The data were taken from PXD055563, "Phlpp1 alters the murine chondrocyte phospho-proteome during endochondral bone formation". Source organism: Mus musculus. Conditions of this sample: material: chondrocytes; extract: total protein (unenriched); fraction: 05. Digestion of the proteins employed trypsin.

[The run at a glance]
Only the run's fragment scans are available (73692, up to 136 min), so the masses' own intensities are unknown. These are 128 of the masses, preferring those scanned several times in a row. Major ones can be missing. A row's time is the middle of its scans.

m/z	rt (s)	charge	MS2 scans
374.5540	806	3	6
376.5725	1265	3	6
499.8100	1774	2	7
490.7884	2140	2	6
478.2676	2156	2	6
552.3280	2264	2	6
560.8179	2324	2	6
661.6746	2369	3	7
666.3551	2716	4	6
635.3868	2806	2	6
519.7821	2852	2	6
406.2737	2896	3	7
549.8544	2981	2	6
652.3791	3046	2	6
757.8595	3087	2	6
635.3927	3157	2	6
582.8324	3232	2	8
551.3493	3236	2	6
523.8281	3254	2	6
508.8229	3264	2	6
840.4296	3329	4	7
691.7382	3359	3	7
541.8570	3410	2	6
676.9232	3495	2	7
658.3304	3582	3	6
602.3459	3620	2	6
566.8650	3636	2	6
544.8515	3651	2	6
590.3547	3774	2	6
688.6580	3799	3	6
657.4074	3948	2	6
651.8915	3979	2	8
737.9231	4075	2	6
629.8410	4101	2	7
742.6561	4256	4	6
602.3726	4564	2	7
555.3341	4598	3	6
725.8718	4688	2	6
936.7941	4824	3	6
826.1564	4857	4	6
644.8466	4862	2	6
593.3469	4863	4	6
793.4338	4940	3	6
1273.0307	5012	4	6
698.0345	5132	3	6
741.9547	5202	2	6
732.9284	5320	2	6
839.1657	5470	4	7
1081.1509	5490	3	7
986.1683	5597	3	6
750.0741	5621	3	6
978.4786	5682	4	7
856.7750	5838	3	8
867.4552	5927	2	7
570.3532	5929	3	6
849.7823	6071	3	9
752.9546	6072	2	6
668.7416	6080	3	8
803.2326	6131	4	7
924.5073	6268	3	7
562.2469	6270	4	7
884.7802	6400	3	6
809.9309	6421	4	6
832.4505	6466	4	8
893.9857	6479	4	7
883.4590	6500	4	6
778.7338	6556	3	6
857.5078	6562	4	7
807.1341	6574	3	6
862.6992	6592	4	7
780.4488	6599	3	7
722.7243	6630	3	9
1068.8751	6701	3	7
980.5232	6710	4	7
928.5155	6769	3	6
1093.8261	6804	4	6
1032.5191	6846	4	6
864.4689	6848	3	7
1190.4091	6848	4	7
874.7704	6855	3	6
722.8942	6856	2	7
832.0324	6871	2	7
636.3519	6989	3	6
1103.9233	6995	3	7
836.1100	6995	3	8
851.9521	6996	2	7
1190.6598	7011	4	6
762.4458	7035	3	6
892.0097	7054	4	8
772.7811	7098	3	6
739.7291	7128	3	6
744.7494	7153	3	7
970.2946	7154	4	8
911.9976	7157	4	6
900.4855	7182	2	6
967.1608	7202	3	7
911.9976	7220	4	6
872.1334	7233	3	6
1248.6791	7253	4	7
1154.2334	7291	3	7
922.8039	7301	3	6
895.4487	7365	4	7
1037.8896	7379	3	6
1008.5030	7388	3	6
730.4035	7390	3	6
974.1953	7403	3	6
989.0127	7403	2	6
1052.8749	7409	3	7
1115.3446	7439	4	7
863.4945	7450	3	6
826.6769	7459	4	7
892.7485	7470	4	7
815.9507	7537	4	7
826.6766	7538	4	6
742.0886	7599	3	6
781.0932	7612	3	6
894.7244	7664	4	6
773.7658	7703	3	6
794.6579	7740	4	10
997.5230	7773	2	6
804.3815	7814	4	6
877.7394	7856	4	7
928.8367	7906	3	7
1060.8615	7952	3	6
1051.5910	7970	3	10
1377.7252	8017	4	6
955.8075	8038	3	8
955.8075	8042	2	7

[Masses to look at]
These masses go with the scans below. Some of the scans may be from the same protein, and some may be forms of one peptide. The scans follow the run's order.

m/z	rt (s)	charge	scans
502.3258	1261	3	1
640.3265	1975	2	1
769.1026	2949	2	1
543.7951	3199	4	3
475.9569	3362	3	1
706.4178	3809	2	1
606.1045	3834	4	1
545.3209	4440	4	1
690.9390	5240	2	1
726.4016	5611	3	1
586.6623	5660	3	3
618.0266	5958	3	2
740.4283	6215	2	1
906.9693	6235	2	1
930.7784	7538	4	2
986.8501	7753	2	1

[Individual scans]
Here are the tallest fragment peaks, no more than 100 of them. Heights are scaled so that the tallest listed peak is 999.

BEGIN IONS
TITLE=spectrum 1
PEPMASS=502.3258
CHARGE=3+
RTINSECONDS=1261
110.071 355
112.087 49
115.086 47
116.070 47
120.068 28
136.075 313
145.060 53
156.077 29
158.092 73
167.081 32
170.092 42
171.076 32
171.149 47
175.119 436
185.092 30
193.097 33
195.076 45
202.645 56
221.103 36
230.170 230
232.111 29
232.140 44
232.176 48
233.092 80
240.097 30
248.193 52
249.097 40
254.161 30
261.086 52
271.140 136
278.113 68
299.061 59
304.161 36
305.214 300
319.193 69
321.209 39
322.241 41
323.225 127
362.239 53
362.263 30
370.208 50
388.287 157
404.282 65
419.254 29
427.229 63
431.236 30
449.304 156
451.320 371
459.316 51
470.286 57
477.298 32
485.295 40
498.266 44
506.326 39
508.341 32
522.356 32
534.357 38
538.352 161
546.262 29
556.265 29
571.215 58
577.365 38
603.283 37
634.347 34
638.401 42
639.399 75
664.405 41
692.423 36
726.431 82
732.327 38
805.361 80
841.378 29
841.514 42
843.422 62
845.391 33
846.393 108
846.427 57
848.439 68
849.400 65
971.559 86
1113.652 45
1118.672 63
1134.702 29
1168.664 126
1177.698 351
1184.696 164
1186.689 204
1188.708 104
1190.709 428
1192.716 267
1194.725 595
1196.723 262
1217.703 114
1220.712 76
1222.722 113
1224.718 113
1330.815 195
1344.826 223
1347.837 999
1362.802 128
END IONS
Rank 1: not identified

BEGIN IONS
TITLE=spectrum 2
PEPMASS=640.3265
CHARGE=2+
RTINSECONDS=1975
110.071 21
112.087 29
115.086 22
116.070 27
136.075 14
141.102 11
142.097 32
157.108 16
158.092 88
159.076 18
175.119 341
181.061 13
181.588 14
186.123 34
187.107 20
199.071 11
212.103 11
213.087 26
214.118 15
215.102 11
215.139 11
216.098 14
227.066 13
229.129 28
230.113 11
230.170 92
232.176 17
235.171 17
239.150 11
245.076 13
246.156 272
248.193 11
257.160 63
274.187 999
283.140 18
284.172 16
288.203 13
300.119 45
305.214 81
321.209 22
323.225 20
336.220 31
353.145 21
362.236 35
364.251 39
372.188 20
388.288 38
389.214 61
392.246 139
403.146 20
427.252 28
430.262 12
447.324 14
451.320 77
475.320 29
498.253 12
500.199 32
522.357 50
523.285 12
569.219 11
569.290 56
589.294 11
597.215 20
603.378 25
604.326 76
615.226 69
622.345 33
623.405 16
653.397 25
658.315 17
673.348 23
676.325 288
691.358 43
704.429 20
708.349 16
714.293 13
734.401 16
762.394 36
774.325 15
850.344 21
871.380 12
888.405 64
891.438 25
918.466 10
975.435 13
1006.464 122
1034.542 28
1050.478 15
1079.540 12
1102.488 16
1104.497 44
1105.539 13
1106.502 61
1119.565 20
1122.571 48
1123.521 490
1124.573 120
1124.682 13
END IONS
Rank 1: (+304.21)-AQEEEDVR
How sure: fairly confident, 90%
Fragment assignments:
- y1, 175.119
- y2, 274.187
- y3, 389.214
- b4, 762.394
- b5, 891.438
- b6, 1006.464
- b7, 1105.539
- y1-H2O, 157.108
- y1-NH3, 158.092
- y2-NH3, 257.160
- y3-NH3, 372.188
- a4, 734.401
- R-NH3 immonium, 112.087
- cleaved tag, 305.214

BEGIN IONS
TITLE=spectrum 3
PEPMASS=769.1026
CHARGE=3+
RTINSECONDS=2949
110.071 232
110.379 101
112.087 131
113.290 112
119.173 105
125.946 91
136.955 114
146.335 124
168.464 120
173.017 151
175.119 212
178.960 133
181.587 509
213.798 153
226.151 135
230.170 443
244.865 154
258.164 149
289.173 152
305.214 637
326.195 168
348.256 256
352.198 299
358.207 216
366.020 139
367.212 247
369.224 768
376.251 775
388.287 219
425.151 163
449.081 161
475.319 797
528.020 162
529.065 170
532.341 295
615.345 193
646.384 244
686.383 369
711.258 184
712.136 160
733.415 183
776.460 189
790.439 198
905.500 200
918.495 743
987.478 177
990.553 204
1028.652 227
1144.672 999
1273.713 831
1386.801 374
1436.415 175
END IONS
Rank 1: (+304.21)-AVGNSGQLEGSGAAK(+304.21)PPR as its M+1 isotope
How sure: confident, 99%
Fragment assignments:
- y1, 175.119
- y3, 369.224
- y9, 1144.672
- y10, 1273.713
- y11, 1386.801
- b1, 376.251
- b2, 475.319
- b3, 532.341
- b4, 646.384
- b5, 733.415
- b6, 790.439
- b7, 918.495
- y3-NH3, 352.198
- a1, 348.256
- R-NH3 immonium, 112.087
- cleaved tag, 305.214

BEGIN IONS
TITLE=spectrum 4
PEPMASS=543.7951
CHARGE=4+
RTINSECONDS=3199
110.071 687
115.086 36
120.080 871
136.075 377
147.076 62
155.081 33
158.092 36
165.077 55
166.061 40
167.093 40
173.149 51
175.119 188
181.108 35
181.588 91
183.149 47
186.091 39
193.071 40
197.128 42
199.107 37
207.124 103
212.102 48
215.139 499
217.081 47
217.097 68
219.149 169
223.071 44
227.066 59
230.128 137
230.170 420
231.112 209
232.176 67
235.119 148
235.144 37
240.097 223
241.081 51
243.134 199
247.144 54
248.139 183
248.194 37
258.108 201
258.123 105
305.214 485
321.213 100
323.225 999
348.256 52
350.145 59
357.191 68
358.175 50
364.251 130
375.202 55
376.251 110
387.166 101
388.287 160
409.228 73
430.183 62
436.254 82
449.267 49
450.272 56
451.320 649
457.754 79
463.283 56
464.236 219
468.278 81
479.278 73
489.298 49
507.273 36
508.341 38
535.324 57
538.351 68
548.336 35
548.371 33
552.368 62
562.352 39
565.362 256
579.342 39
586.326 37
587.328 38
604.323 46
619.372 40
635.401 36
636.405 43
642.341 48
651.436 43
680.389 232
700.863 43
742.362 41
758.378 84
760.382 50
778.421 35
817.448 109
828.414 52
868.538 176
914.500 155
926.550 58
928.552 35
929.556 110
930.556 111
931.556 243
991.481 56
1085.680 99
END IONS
Rank 1: (+304.21)-IEQFVYSSPHDNK(+304.21)
How sure: fairly confident, 90%
Fragment assignments:
- y1, 451.320
- y2, 565.362
- y3, 680.389
- y4, 817.448
- y4++, 409.228
- y5, 914.500
- y5++, 457.754
- y2-NH3, 548.336
- internal PHD, 350.145
- internal QFV, 375.202
- H immonium, 110.071
- F immonium, 120.080
- Y immonium, 136.075
- cleaved tag, 305.214

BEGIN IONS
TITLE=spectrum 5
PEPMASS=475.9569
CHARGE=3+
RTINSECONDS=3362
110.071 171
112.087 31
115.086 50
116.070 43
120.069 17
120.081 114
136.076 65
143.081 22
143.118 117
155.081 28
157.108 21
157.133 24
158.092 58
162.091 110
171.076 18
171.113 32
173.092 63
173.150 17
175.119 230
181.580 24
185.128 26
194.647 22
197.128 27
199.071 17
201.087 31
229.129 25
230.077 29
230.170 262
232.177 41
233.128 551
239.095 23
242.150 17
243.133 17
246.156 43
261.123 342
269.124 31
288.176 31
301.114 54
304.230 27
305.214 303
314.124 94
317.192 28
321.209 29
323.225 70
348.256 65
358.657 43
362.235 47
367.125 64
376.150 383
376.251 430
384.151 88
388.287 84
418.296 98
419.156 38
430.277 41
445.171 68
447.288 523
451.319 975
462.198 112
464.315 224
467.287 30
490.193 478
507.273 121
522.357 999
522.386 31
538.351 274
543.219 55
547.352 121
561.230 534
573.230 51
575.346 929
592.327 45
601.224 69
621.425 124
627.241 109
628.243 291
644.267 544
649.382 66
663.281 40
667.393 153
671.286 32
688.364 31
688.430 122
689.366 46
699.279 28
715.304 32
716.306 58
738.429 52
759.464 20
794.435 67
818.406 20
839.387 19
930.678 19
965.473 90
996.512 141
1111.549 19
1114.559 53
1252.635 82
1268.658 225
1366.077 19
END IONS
Rank 1: (+304.21)-AAQLAESK(+304.21)
How sure: confident, 99%
Fragment assignments:
- y1, 451.319
- y2, 538.351
- y3, 667.393
- y4, 738.429
- b1, 376.251
- b2, 447.288
- b3, 575.346
- b4, 688.430
- b5, 759.464
- y3-H2O, 649.382
- a1, 348.256
- a3, 547.352
- cleaved tag, 305.214

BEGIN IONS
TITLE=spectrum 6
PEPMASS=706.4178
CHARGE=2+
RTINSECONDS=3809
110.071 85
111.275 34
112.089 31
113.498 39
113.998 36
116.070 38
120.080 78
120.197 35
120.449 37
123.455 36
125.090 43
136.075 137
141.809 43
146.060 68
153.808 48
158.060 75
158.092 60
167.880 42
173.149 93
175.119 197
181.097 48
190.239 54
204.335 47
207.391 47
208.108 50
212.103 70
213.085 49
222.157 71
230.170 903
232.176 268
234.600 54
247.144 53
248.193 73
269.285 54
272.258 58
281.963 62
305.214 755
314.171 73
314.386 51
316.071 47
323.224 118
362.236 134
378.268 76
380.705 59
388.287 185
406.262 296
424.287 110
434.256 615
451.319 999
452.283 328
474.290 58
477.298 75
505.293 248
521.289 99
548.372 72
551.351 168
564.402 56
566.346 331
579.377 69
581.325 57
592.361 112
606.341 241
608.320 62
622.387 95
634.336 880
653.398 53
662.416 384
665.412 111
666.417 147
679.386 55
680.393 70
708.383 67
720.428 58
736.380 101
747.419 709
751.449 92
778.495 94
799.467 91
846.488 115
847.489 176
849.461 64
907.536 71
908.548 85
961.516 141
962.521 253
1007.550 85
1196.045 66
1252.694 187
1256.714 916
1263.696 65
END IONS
Rank 1: (+304.21)-EAELVDK(+304.21)
How sure: confident, 99%
Fragment assignments:
- y1, 451.319
- y2, 566.346
- y3, 665.412
- y4, 778.495
- y5, 907.536
- b1, 434.256
- b2, 505.293
- b3, 634.336
- b4, 747.419
- b5, 846.488
- b6, 961.516
- a1, 406.262
- a2, 477.298
- a3, 606.341
- internal AEL, 314.171
- cleaved tag, 305.214

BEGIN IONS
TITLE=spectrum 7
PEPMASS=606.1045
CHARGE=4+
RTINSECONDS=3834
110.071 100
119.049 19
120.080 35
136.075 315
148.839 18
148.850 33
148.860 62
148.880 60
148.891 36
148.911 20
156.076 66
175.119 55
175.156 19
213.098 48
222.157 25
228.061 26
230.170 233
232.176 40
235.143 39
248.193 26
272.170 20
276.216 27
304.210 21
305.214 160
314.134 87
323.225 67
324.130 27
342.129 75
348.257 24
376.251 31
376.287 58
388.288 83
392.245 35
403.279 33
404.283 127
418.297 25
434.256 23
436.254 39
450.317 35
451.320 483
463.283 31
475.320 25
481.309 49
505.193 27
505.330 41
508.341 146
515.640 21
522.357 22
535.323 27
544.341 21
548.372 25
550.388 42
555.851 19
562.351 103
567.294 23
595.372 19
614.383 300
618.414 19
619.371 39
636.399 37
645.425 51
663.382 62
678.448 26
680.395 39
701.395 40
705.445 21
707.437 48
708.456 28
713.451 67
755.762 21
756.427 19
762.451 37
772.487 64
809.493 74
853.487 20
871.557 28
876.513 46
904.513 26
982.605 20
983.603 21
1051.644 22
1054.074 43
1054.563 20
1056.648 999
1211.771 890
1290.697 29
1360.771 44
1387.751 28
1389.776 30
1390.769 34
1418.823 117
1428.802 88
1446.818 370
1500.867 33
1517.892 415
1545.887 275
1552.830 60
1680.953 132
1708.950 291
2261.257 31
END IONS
Rank 1: (+304.21)-SRK(+304.21)ESYSVYVYK(+304.21)
How sure: confident, 99%
Fragment assignments:
- y1, 451.320
- y2, 614.383
- y3, 713.451
- y4, 876.513
- b1, 392.245
- b6++, 680.395
- b7, 1446.818
- b8, 1545.887
- b9, 1708.950
- b10++, 904.513
- b7-H2O, 1428.802
- a7, 1418.823
- a8, 1517.892
- a9, 1680.953
- Y immonium, 136.075
- cleaved tag, 305.214

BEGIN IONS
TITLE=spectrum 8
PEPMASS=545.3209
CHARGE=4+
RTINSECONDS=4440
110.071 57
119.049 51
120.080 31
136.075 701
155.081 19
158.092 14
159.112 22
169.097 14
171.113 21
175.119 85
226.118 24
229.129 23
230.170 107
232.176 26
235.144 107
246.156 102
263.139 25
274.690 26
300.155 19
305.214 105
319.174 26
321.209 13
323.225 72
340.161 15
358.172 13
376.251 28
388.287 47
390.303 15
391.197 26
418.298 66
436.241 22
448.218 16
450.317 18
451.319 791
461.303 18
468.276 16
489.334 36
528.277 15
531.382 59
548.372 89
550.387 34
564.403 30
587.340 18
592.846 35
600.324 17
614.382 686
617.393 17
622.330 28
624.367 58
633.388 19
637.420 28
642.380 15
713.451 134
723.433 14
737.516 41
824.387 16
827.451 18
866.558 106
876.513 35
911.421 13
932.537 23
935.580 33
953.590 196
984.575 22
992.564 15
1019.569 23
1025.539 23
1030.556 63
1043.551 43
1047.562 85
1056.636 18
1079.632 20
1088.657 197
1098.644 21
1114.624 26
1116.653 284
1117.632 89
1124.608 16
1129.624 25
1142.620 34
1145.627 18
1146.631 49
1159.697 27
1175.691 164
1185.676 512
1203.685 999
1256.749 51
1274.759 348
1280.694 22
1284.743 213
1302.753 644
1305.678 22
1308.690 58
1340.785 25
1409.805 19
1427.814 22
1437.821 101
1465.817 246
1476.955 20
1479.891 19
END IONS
Against scan 7, this peptide measures about 243.13 Da lighter. The peaks in common include scan 7's y1, y2, y3 and y4. Shifted by that mass: scan 7's b7 to 1203.685 (b5 here), b8 to 1302.753 (b6 here), b9 to 1465.817 (b7 here).
Rank 1: (+304.21)-K(+304.21)ESYSVYVYK(+304.21)
How sure: confident, 99%
Fragment assignments:
- y1, 451.319
- y2, 614.382
- y3, 713.451
- y4, 876.513
- b1, 737.516
- b2, 866.558
- b3, 953.590
- b4, 1116.653
- b5, 1203.685
- b6, 1302.753
- b7, 1465.817
- b3-H2O, 935.580
- b4-H2O, 1098.644
- b5-H2O, 1185.676
- b6-H2O, 1284.743
- a4, 1088.657
- a5, 1175.691
- a6, 1274.759
- a7, 1437.821
- internal VY-CO, 235.144
- internal VY, 263.139
- Y immonium, 136.075
- cleaved tag, 305.214

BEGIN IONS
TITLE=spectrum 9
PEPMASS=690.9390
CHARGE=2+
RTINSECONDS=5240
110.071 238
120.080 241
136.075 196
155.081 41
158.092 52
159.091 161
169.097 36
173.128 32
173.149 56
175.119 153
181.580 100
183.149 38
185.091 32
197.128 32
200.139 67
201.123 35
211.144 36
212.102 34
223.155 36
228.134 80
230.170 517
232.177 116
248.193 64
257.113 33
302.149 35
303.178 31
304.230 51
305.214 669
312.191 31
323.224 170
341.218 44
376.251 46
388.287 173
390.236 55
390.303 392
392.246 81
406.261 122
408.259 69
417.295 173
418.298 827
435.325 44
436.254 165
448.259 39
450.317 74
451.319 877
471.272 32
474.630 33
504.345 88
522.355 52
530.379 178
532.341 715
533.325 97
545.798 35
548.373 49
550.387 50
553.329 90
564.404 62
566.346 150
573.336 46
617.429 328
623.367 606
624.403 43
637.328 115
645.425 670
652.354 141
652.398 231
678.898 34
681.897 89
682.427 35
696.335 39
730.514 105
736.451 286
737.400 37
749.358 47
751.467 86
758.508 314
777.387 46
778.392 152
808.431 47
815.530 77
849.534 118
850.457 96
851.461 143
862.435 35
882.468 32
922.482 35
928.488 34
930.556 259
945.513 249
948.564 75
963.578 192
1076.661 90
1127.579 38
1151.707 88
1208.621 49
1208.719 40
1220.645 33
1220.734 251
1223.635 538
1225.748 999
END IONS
Rank 1: (+304.21)-LNLIGDK(+304.21)
How sure: confident, 99%
Fragment assignments:
- y1, 451.319
- y2, 566.346
- y3, 623.367
- y4, 736.451
- y5, 849.534
- y6, 963.578
- b1, 418.298
- b2, 532.341
- b3, 645.425
- b4, 758.508
- b5, 815.530
- b6, 930.556
- a1, 390.303
- a2, 504.345
- a3, 617.429
- a4, 730.514
- precursor-NH3++, 682.427
- internal NLI, 341.218
- cleaved tag, 305.214

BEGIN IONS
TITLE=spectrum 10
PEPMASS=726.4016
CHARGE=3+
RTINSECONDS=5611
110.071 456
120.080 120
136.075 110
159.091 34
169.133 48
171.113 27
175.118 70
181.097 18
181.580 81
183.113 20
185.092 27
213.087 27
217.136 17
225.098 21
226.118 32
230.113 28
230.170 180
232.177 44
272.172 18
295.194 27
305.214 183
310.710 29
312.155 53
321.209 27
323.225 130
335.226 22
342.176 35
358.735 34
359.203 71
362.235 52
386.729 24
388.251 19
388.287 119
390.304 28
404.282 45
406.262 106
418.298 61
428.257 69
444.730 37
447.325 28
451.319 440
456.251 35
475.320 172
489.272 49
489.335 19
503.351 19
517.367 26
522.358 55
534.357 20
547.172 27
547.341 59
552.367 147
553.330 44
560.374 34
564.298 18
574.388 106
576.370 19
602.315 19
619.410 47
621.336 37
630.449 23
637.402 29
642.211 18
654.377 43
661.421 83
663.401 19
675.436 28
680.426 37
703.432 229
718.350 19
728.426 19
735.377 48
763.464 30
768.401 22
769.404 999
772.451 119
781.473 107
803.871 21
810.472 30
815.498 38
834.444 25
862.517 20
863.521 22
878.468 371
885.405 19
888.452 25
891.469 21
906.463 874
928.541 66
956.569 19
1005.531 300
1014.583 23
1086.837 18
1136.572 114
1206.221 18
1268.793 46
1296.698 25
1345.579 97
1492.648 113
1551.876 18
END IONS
Rank 1: (+304.21)-TFTDHVMLFTQTK(+304.21)
How sure: confident, 99%
Fragment assignments:
- y1, 451.319
- y2, 552.367
- y3, 680.426
- y4, 781.473
- y5, 928.541
- b1, 406.262
- b2, 553.330
- b3, 654.377
- b4, 769.404
- b5, 906.463
- b6, 1005.531
- b7, 1136.572
- y2-H2O, 534.357
- y3-NH3, 663.401
- y4-H2O, 763.464
- b5-H2O, 888.452
- b5-H2O++, 444.730
- a5, 878.468
- internal TQ, 230.113
- H immonium, 110.071
- F immonium, 120.080
- cleaved tag, 305.214

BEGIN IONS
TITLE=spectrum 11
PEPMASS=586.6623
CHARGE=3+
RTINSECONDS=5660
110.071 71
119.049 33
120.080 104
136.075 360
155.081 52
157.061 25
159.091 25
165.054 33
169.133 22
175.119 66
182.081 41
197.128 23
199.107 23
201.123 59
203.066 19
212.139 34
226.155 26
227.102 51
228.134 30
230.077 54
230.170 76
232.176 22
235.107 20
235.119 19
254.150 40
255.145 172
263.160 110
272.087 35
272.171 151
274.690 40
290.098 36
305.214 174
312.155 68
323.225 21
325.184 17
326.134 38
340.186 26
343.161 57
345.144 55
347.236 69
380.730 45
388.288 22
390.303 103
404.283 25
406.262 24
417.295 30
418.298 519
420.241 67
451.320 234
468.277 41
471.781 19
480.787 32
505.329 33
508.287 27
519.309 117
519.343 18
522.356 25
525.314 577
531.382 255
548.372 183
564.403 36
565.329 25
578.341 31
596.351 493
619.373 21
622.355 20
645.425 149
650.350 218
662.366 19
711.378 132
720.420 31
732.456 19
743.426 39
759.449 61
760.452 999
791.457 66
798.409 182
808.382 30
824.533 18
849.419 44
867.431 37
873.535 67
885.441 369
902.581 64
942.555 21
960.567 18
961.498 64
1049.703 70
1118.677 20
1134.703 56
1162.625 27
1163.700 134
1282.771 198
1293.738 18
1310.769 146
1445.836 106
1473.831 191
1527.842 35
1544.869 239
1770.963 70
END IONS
Rank 1: (+304.21)-ILNDLSSDAPGVPR
How sure: confident, 99%
Fragment assignments:
- y1, 175.119
- y2, 272.171
- y5, 525.314
- y5++, 263.160
- y6, 596.351
- y7, 711.378
- y8, 798.409
- y9, 885.441
- b1, 418.298
- b2, 531.382
- b3, 645.425
- b4, 760.452
- b5, 873.535
- b6, 960.567
- b8, 1162.625
- y2-NH3, 255.145
- y5-NH3, 508.287
- y9-H2O, 867.431
- b4-NH3, 743.426
- b6-H2O, 942.555
- a1, 390.303
- a4, 732.456
- internal PG, 155.081
- internal VP-CO, 169.133
- internal VP, 197.128
- internal LS, 201.123
- internal SD, 203.066
- internal LN, 228.134
- internal ND, 230.077
- internal PGV, 254.150
- internal SSD-H2O, 272.087
- internal SSD, 290.098
- internal APGV, 325.184
- internal LND, 343.161
- cleaved tag, 305.214

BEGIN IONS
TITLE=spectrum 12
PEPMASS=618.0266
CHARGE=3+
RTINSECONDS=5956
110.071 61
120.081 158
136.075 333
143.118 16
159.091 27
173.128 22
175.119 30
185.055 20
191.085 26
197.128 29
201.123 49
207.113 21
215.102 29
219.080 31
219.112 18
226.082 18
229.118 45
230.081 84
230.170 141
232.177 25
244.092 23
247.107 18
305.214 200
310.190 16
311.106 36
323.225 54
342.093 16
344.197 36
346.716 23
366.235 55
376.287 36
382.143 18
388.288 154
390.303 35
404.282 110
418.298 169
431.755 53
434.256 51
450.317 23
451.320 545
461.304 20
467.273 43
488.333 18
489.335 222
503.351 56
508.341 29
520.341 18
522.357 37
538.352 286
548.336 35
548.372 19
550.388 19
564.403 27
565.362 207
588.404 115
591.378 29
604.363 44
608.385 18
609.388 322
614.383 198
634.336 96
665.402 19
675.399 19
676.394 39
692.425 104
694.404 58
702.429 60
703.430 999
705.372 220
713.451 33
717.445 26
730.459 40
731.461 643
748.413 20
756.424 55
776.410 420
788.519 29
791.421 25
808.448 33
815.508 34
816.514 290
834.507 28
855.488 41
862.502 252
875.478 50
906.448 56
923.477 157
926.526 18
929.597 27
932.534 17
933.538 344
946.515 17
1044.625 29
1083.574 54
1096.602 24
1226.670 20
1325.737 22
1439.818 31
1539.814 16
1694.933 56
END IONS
Rank 1: (+304.21)-LAVDILDNENK(+304.21)
How sure: confident, 99%
Fragment assignments:
- y1, 451.320
- y2, 565.362
- y3, 694.404
- y4, 808.448
- y5, 923.477
- b1, 418.298
- b2, 489.335
- b3, 588.404
- b4, 703.430
- b5, 816.514
- b6, 929.597
- b7, 1044.625
- y2-NH3, 548.336
- y3-H2O, 676.394
- y4-NH3, 791.421
- y5-NH3, 906.448
- a1, 390.303
- a5, 788.519
- cleaved tag, 305.214

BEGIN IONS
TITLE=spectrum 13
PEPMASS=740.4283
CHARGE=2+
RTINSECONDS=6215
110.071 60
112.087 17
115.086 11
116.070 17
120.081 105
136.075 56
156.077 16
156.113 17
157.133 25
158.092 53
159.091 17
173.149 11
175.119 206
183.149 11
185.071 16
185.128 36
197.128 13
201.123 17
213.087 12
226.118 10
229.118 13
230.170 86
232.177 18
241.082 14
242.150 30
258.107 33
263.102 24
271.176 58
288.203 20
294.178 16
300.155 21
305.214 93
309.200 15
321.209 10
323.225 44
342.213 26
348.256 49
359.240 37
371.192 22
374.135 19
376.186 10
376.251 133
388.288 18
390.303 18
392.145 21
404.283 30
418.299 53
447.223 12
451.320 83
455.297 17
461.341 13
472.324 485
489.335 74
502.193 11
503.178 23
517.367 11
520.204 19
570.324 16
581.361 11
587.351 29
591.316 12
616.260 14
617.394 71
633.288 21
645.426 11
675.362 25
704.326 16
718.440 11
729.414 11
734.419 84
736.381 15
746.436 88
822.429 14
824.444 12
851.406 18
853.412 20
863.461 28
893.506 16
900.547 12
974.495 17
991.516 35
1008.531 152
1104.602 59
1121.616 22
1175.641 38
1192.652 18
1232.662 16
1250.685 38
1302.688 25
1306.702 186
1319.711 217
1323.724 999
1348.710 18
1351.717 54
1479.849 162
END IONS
Rank 1: (+304.21)-ALQEFDLALR
How sure: confident, 99%
Fragment assignments:
- y1, 175.119
- y2, 288.203
- y3, 359.240
- y4, 472.324
- y5, 587.351
- y5++, 294.178
- y6, 734.419
- y7, 863.461
- y8, 991.516
- y9, 1104.602
- b1, 376.251
- b2, 489.335
- b3, 617.394
- b4, 746.436
- b5, 893.506
- b6, 1008.531
- b7, 1121.616
- b8, 1192.652
- y1-NH3, 158.092
- y2-NH3, 271.176
- y3-NH3, 342.213
- y4-NH3, 455.297
- y5-NH3, 570.324
- y8-NH3, 974.495
- b4-NH3, 729.414
- a1, 348.256
- a2, 461.341
- a4, 718.440
- precursor, 1479.849
- internal DLA, 300.155
- internal LQE, 371.192
- internal EFD-H2O, 374.135
- internal FDL, 376.186
- internal EFD, 392.145
- internal FDLA, 447.223
- internal QEFD, 520.204
- R-NH3 immonium, 112.087
- F immonium, 120.081
- cleaved tag, 305.214

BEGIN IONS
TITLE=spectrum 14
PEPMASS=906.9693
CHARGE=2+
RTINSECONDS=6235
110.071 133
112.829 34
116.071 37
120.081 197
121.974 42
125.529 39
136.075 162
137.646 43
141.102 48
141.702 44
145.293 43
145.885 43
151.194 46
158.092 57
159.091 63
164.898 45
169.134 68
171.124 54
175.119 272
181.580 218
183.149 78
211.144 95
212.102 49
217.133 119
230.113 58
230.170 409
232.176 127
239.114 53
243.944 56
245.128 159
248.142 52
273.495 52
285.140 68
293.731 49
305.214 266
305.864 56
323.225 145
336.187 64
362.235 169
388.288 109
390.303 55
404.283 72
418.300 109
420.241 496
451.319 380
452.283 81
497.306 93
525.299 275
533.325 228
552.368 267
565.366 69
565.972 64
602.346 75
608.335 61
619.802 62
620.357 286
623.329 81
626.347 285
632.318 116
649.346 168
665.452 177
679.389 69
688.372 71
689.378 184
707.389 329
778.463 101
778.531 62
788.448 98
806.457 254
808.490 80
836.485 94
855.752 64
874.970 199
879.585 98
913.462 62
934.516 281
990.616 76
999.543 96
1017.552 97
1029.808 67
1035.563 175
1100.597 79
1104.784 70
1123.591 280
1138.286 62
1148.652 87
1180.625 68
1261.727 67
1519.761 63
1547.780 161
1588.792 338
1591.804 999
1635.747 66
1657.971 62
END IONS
Rank 1: (+304.21)-GYTPIYTPFFM(+15.99)R
How sure: fairly confident, 90%
Fragment assignments:
- y1, 175.119
- b1, 362.235
- b2, 525.299
- b3, 626.347
- b5, 836.485
- b6, 999.543
- b7, 1100.597
- y1-NH3, 158.092
- y5-CH4SO, 649.346
- y7-CH4SO, 913.462
- y9-CH4SO, 1123.591
- b3-H2O, 608.335
- a2, 497.306
- a5, 808.490
- precursor-CH4SO++, 874.970
- F immonium, 120.081
- Y immonium, 136.075
- cleaved tag, 305.214

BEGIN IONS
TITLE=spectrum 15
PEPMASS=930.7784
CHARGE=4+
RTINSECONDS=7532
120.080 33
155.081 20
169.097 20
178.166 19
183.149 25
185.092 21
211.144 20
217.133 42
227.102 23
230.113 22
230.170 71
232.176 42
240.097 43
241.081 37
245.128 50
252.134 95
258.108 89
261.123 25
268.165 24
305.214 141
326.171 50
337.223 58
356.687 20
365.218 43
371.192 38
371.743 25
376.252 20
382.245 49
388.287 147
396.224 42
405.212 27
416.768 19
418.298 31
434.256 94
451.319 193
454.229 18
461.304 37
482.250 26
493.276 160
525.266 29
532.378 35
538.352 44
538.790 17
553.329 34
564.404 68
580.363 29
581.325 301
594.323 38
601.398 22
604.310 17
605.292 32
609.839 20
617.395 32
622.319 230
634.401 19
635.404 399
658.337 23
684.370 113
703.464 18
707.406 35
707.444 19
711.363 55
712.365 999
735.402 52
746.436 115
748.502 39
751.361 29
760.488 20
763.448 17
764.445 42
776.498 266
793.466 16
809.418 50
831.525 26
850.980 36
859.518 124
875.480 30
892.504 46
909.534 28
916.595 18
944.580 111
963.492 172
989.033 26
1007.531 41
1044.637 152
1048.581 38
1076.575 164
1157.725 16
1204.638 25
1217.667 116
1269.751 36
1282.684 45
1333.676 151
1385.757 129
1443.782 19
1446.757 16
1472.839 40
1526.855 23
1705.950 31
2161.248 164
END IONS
Rank 1: (+304.21)-EFMPPGLQELIPFVK(+304.21)PAPIDQEPSK(+304.21)
How sure: confident, 99%
Fragment assignments:
- y1, 451.319
- y2, 538.352
- y3, 635.404
- y4, 764.445
- y5, 892.504
- y6, 1007.531
- y8, 1217.667
- y10, 1385.757
- y11++, 909.534
- y14, 2161.248
- b1, 434.256
- b2, 581.325
- b3, 712.365
- b4, 809.418
- b6, 963.492
- b7, 1076.575
- b8, 1204.638
- b9, 1333.676
- b10, 1446.757
- y3-H2O, 617.395
- y4-H2O, 746.436
- y5-NH3, 875.480
- a2, 553.329
- a3, 684.370
- a7, 1048.581
- internal PG, 155.081
- internal PA, 169.097
- internal IP-CO, 183.149
- internal PS, 185.092
- internal IP, 211.144
- internal PF-CO, 217.133
- internal EP, 227.102
- internal QE-CO, 230.113
- internal QE-H2O, 240.097
- internal PF, 245.128
- internal PPG, 252.134
- internal QE, 258.108
- internal PGL, 268.165
- internal PID, 326.171
- internal PPGL, 365.218
- internal LQE, 371.192
- internal PGLQ, 396.224
- internal PIDQ, 454.229
- internal PPGLQ, 493.276
- internal PGLQE, 525.266
- internal VK(+304.21), 532.378
- internal K(+304.21)PA, 601.398
- internal PPGLQE, 622.319
- internal PFVK(+304.21), 776.498
- F immonium, 120.080
- cleaved tag, 305.214
Probably mixed in: (+304.21)-ILATGANVILTTGGIDDMYLK(+304.21)/3 at m/z 929.87, with y2 564.404, b4 703.464, b5 760.488, b6 831.525, b8 1044.637, b9 1157.725

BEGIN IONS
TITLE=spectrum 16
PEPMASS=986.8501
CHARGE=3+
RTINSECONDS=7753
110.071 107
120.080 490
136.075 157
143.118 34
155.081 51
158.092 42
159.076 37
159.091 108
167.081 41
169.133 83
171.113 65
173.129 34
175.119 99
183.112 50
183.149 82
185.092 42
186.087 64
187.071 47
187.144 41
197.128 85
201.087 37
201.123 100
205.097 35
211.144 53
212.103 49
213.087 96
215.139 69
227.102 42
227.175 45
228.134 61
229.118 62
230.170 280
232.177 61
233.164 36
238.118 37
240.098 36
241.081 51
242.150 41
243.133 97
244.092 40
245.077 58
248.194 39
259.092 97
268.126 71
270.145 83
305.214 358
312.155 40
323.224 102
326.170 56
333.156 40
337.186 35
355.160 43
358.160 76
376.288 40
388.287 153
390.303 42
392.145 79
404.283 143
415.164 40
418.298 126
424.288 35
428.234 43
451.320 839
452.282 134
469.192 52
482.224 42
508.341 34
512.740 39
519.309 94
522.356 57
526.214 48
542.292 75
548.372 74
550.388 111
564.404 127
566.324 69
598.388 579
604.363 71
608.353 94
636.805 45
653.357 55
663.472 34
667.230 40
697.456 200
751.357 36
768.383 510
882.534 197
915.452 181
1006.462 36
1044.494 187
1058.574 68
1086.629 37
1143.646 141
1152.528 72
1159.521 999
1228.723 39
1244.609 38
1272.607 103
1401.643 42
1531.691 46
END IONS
Rank 1: (+304.21)-FNSDFEDIEEIGLGGFGQVFK(+304.21) as its M+2 isotope
How sure: confident, 99%
Fragment assignments:
- y1, 451.320
- y2, 598.388
- y3, 697.456
- y5, 882.534
- y7, 1086.629
- y8, 1143.646
- b1, 452.282
- b2, 566.324
- b3, 653.357
- b4, 768.383
- b5, 915.452
- b6, 1044.494
- b7, 1159.521
- b8, 1272.607
- b9, 1401.643
- y20-NH3++, 1244.609
- b4-NH3, 751.357
- a1, 424.288
- internal IG-CO, 143.118
- internal GQ-CO, 158.092
- internal IG, 171.113
- internal GQ, 186.087
- internal DI-CO, 201.123
- internal GF, 205.097
- internal IE-CO, 215.139
- internal QV, 228.134
- internal DI, 229.118
- internal EE-H2O, 241.081
- internal IE, 243.133
- internal ED, 245.077
- internal EE, 259.092
- internal FGQ, 333.156
- internal EDI, 358.160
- internal DFE, 392.145
- F immonium, 120.080
- cleaved tag, 305.214

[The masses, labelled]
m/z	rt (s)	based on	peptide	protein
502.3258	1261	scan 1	unlabelled	-
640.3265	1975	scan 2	(+304.21)-AQEEEDVR	Zbtb8os
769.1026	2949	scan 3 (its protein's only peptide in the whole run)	(+304.21)-AVGNSGQLEGSGAAK(+304.21)PPR as its M+1 isotope	Sp7 (rests on one peptide)
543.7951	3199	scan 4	(+304.21)-IEQFVYSSPHDNK(+304.21)	Sars1
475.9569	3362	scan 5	(+304.21)-AAQLAESK(+304.21)	Wapl
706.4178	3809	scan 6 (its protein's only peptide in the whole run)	(+304.21)-EAELVDK(+304.21)	Ripk3 (rests on one peptide)
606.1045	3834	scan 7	(+304.21)-SRK(+304.21)ESYSVYVYK(+304.21)	H2bc4 (or a close relative)
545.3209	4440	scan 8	(+304.21)-K(+304.21)ESYSVYVYK(+304.21)	H2bc4 (or a close relative)
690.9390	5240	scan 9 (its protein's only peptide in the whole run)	(+304.21)-LNLIGDK(+304.21)	Tma16 (rests on one peptide)
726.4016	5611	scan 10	(+304.21)-TFTDHVMLFTQTK(+304.21)	Ddx27
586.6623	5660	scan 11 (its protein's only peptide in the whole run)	(+304.21)-ILNDLSSDAPGVPR	Creb1 (rests on one peptide)
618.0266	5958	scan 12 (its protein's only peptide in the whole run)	(+304.21)-LAVDILDNENK(+304.21)	Eif2ak2 (rests on one peptide)
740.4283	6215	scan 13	(+304.21)-ALQEFDLALR	Ddx27
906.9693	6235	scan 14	(+304.21)-GYTPIYTPFFM(+15.99)R	Sars1
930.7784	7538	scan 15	(+304.21)-EFMPPGLQELIPFVK(+304.21)PAPIDQEPSK(+304.21)	Sars1
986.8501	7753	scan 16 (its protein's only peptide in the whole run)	(+304.21)-FNSDFEDIEEIGLGGFGQVFK(+304.21) as its M+2 isotope	Eif2ak2 (rests on one peptide)

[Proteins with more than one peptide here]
- Scans 4, 14 and 15: 3 peptides of Serine--tRNA ligase, cytoplasmic (Sars1, P26638). These scans cover residues 219-230, 324-336 and 458-482 of its 512 residues.
- Scans 7 and 8: 2 peptides of Histone H2B type 1-C/E/G (H2bc4, Q6ZWY9). These scans cover residues 33-44 of its 126 residues. Each could also come from a close relative.
- Scans 10 and 13: 2 peptides of Probable ATP-dependent RNA helicase DDX27 (Ddx27, Q921N6). These scans cover residues 427-439 and 633-642 of its 760 residues.
- Scans 12 and 16: 2 peptides of Interferon-induced, double-stranded RNA-activated protein kinase (Eif2ak2, Q03963). These scans cover residues 69-79 and 238-258 of its 515 residues.